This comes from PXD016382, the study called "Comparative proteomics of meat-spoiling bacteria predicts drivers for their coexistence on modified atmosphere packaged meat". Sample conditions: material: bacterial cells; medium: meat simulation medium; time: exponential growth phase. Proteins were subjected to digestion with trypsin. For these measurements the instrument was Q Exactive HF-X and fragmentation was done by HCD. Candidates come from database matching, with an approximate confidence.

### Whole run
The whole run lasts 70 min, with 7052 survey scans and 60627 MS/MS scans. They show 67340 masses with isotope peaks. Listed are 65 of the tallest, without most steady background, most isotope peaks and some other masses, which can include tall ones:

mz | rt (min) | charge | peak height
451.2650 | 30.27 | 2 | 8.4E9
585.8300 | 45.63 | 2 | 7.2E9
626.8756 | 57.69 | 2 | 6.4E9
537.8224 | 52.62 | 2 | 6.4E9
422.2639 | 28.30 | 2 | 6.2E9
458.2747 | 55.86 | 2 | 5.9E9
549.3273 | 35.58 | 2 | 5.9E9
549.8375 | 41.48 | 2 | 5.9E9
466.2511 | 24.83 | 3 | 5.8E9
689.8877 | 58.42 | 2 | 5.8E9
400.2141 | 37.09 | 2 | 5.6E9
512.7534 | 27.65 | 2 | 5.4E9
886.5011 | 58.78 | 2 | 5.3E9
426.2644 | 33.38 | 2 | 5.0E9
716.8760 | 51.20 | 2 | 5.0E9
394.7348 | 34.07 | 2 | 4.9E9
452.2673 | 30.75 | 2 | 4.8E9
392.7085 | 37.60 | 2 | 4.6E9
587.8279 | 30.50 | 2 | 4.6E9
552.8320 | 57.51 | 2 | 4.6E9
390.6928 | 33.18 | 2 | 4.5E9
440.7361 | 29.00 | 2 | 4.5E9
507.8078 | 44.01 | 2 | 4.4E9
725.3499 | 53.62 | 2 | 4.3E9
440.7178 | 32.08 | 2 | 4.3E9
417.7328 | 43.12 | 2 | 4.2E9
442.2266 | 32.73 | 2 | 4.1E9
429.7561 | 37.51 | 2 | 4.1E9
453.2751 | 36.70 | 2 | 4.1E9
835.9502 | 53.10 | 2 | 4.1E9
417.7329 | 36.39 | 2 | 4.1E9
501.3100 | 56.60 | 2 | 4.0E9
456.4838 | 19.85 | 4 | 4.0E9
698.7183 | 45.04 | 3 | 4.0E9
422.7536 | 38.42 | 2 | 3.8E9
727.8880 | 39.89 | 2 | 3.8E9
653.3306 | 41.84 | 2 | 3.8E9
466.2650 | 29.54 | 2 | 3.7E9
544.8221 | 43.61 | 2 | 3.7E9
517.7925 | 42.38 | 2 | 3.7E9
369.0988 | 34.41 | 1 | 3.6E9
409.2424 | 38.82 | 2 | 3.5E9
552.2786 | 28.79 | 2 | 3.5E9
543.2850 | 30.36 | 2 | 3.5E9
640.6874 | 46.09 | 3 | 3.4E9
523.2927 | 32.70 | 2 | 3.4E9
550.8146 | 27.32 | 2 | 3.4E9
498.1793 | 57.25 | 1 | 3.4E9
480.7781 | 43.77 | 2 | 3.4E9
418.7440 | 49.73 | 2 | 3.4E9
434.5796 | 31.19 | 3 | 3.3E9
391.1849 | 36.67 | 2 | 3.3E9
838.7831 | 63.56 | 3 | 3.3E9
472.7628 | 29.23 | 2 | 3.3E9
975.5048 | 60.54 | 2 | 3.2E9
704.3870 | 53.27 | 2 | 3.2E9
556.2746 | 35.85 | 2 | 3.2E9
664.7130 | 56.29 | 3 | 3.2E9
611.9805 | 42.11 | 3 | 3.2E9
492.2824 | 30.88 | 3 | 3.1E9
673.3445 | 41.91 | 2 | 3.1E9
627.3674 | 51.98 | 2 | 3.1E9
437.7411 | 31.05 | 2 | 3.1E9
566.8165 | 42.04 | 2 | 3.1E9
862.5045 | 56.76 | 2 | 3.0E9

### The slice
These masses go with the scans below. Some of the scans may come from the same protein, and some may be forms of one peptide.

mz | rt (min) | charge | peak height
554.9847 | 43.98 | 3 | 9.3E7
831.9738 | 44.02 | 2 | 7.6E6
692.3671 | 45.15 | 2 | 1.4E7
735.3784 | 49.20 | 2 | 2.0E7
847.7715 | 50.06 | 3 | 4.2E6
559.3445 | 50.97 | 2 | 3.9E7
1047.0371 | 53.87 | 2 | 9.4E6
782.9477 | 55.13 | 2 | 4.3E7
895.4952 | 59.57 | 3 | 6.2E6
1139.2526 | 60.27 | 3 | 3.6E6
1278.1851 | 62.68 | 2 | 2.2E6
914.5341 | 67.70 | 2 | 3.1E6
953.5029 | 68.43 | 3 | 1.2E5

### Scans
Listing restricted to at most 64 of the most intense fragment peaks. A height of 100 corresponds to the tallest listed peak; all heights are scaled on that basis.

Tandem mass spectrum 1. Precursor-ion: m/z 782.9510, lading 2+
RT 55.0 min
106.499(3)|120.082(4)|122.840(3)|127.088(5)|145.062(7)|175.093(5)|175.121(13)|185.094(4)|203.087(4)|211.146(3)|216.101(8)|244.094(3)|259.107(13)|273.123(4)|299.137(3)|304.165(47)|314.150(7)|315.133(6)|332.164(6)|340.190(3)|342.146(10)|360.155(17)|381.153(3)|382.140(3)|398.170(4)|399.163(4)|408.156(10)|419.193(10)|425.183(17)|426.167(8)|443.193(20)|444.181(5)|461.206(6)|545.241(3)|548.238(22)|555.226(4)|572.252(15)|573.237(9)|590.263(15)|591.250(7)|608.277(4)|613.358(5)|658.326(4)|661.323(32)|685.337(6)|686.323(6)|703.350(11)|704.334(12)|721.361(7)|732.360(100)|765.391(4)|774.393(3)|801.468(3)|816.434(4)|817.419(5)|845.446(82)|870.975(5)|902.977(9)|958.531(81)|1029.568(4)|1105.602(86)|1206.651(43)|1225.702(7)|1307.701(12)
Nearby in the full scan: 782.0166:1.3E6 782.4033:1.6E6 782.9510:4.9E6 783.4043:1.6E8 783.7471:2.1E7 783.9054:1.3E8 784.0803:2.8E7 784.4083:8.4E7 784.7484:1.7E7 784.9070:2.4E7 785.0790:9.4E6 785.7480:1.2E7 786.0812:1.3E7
Ion assignments: 175.121 is y1, 211.146 is b2, 340.190 is b3, 613.358 is y11²⁺, 801.468 is y7, 1029.568 is y9, 1225.702 is y11
Best candidate: LPEPVDILQQSAVR [0.90]
Probable co-eluting peptide: SGNTTFLIAIEDER (2+), giving 145.062 is b2, 259.107 is b3, 304.165 is y2, 360.155 is b4, 419.193 is y3, 461.206 is b5, 548.238 is y4, 608.277 is b6, 661.323 is y5, 721.361 is b7, 732.360 is y6, 845.446 is y7, 958.531 is y8, 1105.602 is y9, 1206.651 is y10, 1307.701 is y11

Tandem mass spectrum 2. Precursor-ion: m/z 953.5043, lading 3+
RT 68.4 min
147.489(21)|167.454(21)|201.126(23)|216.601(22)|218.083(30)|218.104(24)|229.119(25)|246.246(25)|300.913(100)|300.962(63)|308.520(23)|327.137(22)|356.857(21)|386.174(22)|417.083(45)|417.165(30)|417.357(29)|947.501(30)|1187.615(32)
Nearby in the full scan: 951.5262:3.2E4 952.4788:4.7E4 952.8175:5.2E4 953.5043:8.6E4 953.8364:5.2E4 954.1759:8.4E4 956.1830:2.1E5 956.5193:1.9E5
Ion assignments: no assignments
Best candidate: no confident match

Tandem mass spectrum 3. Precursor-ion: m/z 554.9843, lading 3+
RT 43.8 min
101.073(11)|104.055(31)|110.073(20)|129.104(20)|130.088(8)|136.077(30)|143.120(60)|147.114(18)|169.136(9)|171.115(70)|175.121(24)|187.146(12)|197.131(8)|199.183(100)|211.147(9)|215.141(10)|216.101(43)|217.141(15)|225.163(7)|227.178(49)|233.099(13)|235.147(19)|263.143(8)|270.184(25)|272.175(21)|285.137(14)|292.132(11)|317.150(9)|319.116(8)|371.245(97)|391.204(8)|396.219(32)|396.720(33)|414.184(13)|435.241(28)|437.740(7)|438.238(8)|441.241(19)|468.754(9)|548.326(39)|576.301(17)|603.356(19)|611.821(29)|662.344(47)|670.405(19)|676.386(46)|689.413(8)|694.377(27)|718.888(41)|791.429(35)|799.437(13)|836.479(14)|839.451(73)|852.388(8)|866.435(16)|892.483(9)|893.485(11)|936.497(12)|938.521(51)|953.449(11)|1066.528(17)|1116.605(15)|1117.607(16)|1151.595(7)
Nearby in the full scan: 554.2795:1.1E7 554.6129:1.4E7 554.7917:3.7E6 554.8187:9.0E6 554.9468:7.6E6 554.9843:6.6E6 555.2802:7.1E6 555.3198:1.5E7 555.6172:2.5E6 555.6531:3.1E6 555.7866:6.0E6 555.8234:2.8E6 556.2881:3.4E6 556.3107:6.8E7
Ion assignments: 110.073 is Imm-H, 175.121 is y1, 199.183 is a2, 227.178 is b2, 371.245 is y3, 468.754 is y8²⁺, 576.301 is y11²⁺, 611.821 is y12²⁺, 662.344 is y13²⁺, 718.888 is y14²⁺, 799.437 is y7, 936.497 is y8, 1151.595 is y11
Best candidate: IIITAGGTHEALDPVR [0.99]
Probable co-eluting peptide: TNTPPFFQR (2+), giving 216.101 is b2, 317.150 is b3, 694.377 is y5, 791.429 is y6, 892.483 is y7

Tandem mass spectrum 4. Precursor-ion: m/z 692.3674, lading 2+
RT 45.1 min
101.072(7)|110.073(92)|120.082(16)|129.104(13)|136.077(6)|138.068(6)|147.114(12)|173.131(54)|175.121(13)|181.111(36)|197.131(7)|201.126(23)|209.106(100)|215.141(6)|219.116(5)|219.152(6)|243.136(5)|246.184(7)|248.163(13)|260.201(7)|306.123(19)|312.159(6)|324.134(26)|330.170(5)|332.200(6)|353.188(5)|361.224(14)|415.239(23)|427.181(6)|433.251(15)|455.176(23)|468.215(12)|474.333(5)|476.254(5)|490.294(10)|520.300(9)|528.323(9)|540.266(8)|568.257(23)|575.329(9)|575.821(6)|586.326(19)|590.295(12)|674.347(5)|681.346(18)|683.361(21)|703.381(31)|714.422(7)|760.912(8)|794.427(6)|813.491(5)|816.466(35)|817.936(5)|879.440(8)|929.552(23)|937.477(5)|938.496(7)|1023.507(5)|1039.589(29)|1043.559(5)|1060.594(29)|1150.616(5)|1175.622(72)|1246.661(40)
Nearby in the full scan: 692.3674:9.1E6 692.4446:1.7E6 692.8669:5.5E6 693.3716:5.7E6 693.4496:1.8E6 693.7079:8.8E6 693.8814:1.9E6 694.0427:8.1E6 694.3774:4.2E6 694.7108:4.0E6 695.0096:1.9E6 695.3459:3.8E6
Ion assignments: 110.073 is Imm-H, 175.121 is y1, 181.111 is a2, 209.106 is b2, 306.123 is b3-H2O, 324.134 is b3, 361.224 is y3, 427.181 is a4, 455.176 is b4, 476.254 is y4, 540.266 is a5, 568.257 is b5, 590.295 is y5, 681.346 is b6, 683.361 is parent-H2O²⁺, 703.381 is y6, 794.427 is b7, 816.466 is y7, 929.552 is y8, 1023.507 is b9, 1043.559 is y9-NH3, 1060.594 is y9, 1175.622 is y10, 1246.661 is y11
Best candidate: HADMLIINDVSR [0.99]

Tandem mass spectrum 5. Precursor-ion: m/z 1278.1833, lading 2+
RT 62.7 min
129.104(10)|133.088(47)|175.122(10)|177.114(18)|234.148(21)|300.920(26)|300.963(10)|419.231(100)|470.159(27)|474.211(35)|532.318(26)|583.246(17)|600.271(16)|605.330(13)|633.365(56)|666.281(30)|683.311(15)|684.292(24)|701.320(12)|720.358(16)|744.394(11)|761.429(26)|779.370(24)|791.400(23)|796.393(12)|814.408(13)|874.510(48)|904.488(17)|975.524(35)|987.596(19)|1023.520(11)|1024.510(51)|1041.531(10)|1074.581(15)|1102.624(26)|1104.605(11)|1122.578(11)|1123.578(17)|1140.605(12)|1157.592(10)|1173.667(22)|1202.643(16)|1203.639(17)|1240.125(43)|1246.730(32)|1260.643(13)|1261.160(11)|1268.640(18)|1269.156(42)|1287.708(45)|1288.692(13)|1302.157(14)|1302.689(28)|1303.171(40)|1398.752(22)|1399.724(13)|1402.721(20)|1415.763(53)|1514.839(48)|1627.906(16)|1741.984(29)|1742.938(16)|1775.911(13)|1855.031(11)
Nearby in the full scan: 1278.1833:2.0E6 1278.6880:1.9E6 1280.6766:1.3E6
Ion assignments: 129.104 is y1-H2O, 234.148 is y2, 419.231 is y4, 470.159 is b5-NH3, 532.318 is y5, 583.246 is b6-NH3, 600.271 is b6, 633.365 is y6, 683.311 is b7-H2O, 684.292 is b7-NH3, 701.320 is b7, 744.394 is y7-NH3, 761.429 is y7, 796.393 is b8-H2O, 814.408 is b8, 874.510 is y8, 987.596 is y9, 1023.520 is b10-H2O, 1024.510 is b10-NH3, 1041.531 is b10, 1102.624 is y10, 1123.578 is b11-NH3, 1140.605 is b11, 1173.667 is y11, 1287.708 is y12, 1398.752 is y13-NH3, 1415.763 is y13, 1514.839 is y14
Best candidate: QADDGLTLNLVQNADILQTIGQSK [0.99]

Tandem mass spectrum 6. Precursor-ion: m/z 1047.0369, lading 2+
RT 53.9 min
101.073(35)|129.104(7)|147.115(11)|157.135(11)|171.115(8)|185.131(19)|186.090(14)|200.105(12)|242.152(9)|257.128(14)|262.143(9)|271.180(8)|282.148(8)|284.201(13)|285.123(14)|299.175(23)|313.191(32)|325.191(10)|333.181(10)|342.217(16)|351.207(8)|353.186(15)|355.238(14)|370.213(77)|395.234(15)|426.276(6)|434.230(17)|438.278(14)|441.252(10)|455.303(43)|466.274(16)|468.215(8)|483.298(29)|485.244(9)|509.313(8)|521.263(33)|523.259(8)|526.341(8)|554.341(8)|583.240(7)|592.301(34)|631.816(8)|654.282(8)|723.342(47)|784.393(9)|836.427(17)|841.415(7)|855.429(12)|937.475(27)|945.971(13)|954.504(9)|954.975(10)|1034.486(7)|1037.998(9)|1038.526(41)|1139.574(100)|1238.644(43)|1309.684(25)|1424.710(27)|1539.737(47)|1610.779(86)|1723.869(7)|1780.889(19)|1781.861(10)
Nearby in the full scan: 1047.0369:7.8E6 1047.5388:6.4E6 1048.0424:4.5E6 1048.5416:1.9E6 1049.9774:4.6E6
Ion assignments: 101.073 is Imm-Q, 129.104 is y1-H2O, 147.115 is y1, 157.135 is a2, 171.115 is internal GI, 185.131 is b2, 186.090 is internal QG, 200.105 is internal AQ, 242.152 is internal GIA, 257.128 is internal AQG, 262.143 is y2, 299.175 is internal QGI, 313.191 is b3, 333.181 is y3, 342.217 is a4, 353.186 is b4-NH3, 370.213 is b4, 434.230 is y4, 455.303 is a5, 466.274 is b5-NH3, 483.298 is b5, 521.263 is y5, 526.341 is a6, 554.341 is b6, 592.301 is y6, 723.342 is y7, 784.393 is b8, 836.427 is y8, 855.429 is b9, 937.475 is y9, 945.971 is y19-H2O²⁺, 954.504 is b10, 954.975 is y19²⁺, 1038.526 is y10, 1139.574 is y11, 1238.644 is y12, 1309.684 is y13, 1424.710 is y14, 1539.737 is y15, 1610.779 is y16, 1723.869 is y17, 1780.889 is y18
Best candidate: LAQGIADDAVTTTIMASTADK [0.99]

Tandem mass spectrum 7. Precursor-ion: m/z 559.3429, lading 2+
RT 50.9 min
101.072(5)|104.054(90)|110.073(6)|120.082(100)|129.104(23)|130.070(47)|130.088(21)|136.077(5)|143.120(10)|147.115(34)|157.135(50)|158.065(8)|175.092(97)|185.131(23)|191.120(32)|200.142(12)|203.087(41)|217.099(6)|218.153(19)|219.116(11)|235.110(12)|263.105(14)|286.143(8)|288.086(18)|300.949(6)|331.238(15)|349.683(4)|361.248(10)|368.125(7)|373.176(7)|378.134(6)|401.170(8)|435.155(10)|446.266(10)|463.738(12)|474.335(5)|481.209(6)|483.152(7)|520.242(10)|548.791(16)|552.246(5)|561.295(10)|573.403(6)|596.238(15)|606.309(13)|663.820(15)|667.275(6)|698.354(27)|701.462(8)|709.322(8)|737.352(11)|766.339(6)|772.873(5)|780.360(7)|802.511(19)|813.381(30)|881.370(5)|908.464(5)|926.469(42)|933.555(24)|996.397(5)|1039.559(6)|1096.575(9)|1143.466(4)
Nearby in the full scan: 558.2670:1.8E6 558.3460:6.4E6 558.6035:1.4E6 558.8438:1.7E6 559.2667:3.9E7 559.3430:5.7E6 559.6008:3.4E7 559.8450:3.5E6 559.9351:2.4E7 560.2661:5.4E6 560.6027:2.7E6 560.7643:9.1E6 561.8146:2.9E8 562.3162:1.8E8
Ion assignments: 101.072 is Imm-Q, 104.054 is Imm-M, 129.104 is y1-H2O, 130.088 is y1-NH3, 147.115 is y1, 157.135 is a2, 185.131 is b2, 361.248 is y3, 474.335 is y4, 573.403 is y5, 701.462 is y6, 802.511 is y7, 933.555 is y8
Best candidate: AIMTQVITLK [0.99]

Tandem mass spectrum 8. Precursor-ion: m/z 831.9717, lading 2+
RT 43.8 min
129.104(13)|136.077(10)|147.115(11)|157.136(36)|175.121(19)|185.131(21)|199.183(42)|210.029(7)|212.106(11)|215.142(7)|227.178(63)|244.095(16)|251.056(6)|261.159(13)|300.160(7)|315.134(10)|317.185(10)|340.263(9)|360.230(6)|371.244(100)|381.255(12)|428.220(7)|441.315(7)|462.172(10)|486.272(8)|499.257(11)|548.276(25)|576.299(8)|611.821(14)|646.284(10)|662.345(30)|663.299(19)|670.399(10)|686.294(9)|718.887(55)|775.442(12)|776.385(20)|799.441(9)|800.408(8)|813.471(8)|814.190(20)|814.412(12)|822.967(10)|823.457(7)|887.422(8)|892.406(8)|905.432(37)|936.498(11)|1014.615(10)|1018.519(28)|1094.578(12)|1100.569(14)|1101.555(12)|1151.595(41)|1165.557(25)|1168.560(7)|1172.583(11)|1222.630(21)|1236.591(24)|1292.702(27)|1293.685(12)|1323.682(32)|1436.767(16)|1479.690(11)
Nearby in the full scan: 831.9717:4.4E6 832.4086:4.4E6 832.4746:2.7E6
Same neutral mass as scan 3, at another charge and at about the same time. The peaks in common include scan 3's y3, y7, y8, y11, y11²⁺, y12²⁺, y13²⁺ and y14²⁺.
Ion assignments: 157.136 is internal AL-CO, 175.121 is y1, 185.131 is internal AL, 199.183 is a2, 215.142 is internal IT, 227.178 is b2, 300.160 is internal ALD, 340.263 is b3, 371.244 is y3, 441.315 is b4, 486.272 is y4, 576.299 is y11²⁺, 611.821 is y12²⁺, 662.345 is y13²⁺, 670.399 is y6, 718.887 is y14²⁺, 799.441 is y7, 822.967 is parent-H2O²⁺, 823.457 is parent-NH3²⁺, 936.498 is y8, 1094.578 is y10, 1151.595 is y11, 1222.630 is y12, 1292.702 is b13, 1323.682 is y13, 1436.767 is y14
Best candidate: IIITAGGTHEALDPVR [0.99]

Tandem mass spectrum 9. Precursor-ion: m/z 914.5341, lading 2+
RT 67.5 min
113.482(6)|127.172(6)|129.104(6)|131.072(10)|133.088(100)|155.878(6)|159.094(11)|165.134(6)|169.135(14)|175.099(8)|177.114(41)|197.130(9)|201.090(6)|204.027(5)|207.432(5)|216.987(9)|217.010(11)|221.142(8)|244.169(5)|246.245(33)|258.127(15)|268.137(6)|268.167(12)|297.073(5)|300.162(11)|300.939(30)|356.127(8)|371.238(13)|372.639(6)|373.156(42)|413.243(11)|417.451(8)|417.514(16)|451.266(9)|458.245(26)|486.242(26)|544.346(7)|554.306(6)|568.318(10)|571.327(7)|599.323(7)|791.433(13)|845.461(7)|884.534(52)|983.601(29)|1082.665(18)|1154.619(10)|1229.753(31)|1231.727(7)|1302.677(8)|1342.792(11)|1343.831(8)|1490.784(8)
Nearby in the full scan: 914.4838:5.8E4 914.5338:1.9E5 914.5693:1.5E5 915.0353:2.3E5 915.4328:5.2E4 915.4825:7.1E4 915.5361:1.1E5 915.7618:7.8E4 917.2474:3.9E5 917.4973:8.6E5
Ion assignments: 129.104 is y1-H2O, 159.094 is Imm-W, 258.127 is b2, 268.167 is internal VPA, 373.156 is b3, 413.243 is internal ADII, 458.245 is a4, 486.242 is b4, 544.346 is y5, 568.318 is internal PATANL, 571.327 is a5, 599.323 is b5, 845.461 is b7, 884.534 is y9, 983.601 is y10, 1082.665 is y11, 1229.753 is y12, 1342.792 is y13
Best candidate: WADIIFVVPATANLIGK [0.99]

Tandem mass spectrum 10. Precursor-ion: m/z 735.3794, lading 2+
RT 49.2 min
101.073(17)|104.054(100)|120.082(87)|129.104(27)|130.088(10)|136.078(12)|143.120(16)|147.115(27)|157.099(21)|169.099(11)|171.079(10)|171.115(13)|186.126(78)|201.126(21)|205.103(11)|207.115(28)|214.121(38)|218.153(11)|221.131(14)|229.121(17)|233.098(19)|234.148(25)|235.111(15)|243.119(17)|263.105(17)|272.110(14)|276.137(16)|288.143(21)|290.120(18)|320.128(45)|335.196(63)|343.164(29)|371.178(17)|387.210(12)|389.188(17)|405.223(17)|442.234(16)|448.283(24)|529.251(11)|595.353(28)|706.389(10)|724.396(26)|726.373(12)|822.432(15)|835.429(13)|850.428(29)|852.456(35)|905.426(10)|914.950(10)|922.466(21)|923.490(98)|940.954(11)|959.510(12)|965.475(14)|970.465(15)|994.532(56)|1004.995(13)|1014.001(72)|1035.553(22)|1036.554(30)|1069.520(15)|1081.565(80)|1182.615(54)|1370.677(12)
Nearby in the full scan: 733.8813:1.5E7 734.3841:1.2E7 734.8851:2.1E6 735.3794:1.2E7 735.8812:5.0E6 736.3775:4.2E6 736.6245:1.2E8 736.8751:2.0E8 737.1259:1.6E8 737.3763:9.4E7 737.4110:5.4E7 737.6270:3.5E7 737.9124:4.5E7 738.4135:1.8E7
Ion assignments: 101.073 is Imm-Q, 104.054 is Imm-M, 120.082 is Imm-F, 129.104 is a2, 130.088 is y1-NH3, 147.115 is y1, 157.099 is b2, 205.103 is internal MT-CO, 233.098 is internal MT, 234.148 is y2, 272.110 is internal GMT-H2O, 288.143 is b3, 290.120 is internal GMT, 335.196 is y3, 371.178 is b4-H2O, 389.188 is b4, 448.283 is y4, 529.251 is b6-H2O, 595.353 is y5, 706.389 is y6-H2O, 724.396 is y6, 726.373 is parent-H2O²⁺, 835.429 is y7-NH3, 852.456 is y7, 923.490 is y8, 994.532 is y9, 1081.565 is y10, 1182.615 is y11, 1370.677 is y13
Best candidate: VGMTSAAQEFITSK [0.99]

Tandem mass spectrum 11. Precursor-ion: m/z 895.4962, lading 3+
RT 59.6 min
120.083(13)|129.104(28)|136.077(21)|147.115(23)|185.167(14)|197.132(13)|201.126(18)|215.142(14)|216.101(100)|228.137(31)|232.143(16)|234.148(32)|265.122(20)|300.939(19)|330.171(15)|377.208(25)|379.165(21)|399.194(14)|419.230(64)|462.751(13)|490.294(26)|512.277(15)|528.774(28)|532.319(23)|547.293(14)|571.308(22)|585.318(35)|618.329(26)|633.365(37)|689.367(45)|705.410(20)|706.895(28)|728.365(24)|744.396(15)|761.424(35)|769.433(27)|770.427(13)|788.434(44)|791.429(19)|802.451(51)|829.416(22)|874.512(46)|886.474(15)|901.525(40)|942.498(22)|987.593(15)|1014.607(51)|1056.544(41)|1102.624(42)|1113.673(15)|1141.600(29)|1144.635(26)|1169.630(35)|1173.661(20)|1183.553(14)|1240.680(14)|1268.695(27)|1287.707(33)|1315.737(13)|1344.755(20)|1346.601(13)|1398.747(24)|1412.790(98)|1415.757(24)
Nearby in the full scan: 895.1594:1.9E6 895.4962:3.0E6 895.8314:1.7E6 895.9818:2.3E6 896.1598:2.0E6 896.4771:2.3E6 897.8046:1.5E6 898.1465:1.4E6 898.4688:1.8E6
Ion assignments: 129.104 is y1-H2O, 147.115 is y1, 234.148 is y2, 419.230 is y4, 462.751 is b9-H2O²⁺, 528.774 is b10²⁺, 532.319 is y5, 585.318 is b11²⁺, 633.365 is y6, 728.365 is b7, 744.396 is y7-NH3, 761.424 is y7, 791.429 is b15²⁺, 829.416 is b8, 874.512 is y8, 942.498 is b9, 987.593 is y9, 1056.544 is b10, 1102.624 is y10, 1169.630 is b11, 1173.661 is y11, 1268.695 is b12, 1287.707 is y12, 1398.747 is y13-NH3, 1415.757 is y13
Best candidate: KQADDGLTLNLVQNADILQTIGQSK at M+1 [0.99]

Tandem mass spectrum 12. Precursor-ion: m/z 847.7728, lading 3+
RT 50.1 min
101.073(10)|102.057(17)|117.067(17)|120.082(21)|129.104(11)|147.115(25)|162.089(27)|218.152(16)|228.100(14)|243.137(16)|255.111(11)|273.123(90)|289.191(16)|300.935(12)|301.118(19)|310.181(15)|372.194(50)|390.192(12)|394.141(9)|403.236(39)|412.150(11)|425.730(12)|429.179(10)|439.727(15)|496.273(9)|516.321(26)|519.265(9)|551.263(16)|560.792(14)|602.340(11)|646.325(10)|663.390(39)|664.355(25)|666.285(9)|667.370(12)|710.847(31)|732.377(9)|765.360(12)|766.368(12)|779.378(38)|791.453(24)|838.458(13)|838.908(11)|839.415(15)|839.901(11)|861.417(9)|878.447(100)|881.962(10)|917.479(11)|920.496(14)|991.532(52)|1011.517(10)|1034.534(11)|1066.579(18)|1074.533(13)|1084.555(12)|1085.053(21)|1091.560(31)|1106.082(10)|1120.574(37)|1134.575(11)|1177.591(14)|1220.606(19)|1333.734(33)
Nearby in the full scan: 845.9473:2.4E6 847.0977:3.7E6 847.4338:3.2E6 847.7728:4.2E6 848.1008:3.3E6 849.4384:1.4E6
Ion assignments: no assignments
Best candidate: unidentified

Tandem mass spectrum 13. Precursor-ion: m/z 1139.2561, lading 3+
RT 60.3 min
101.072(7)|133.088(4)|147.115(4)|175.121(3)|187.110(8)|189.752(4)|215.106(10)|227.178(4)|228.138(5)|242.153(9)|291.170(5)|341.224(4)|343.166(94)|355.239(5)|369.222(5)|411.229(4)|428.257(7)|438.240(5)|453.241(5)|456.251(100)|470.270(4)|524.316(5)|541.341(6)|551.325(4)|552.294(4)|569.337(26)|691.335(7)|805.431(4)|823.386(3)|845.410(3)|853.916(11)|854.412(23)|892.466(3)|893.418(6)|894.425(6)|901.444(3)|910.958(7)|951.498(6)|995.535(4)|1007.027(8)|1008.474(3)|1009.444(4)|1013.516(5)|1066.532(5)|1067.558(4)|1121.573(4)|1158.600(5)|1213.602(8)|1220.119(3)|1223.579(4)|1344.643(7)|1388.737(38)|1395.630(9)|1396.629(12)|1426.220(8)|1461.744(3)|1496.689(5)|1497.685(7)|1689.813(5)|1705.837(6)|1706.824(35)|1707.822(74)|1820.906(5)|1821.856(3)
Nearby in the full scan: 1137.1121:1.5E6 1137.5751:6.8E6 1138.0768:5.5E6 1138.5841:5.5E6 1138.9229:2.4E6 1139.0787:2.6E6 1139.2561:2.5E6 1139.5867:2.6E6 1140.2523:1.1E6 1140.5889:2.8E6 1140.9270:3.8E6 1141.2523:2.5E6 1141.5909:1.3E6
Ion assignments: no assignments
Best candidate: unidentified

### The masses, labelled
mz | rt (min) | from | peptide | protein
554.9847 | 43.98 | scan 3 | IIITAGGTHEALDPVR | coaBC
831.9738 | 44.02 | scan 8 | IIITAGGTHEALDPVR | coaBC
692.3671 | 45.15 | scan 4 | HADMLIINDVSR | coaBC
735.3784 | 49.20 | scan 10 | VGMTSAAQEFITSK | coaBC
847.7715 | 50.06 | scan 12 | no label | -
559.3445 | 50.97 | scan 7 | AIMTQVITLK | coaBC
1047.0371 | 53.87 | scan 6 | LAQGIADDAVTTTIMASTADK | coaBC
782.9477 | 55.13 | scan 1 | LPEPVDILQQSAVR | coaBC
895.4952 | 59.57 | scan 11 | KQADDGLTLNLVQNADILQTIGQSK at M+1 | coaBC
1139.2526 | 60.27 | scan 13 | no label | -
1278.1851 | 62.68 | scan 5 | QADDGLTLNLVQNADILQTIGQSK | coaBC
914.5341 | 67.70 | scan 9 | WADIIFVVPATANLIGK | coaBC
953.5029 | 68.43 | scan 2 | no label | -

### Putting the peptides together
- Scans 1, 3, 4, 5, 6, 7, 8, 9, 10 and 11: 9 peptides of Coenzyme A biosynthesis bifunctional protein CoaBC (coaBC, A0ABS7V543). These scans cover residues 36-49, 79-116, 164-177, 190-205, 290-314, 342-353 and 388-397 of its 397 residues.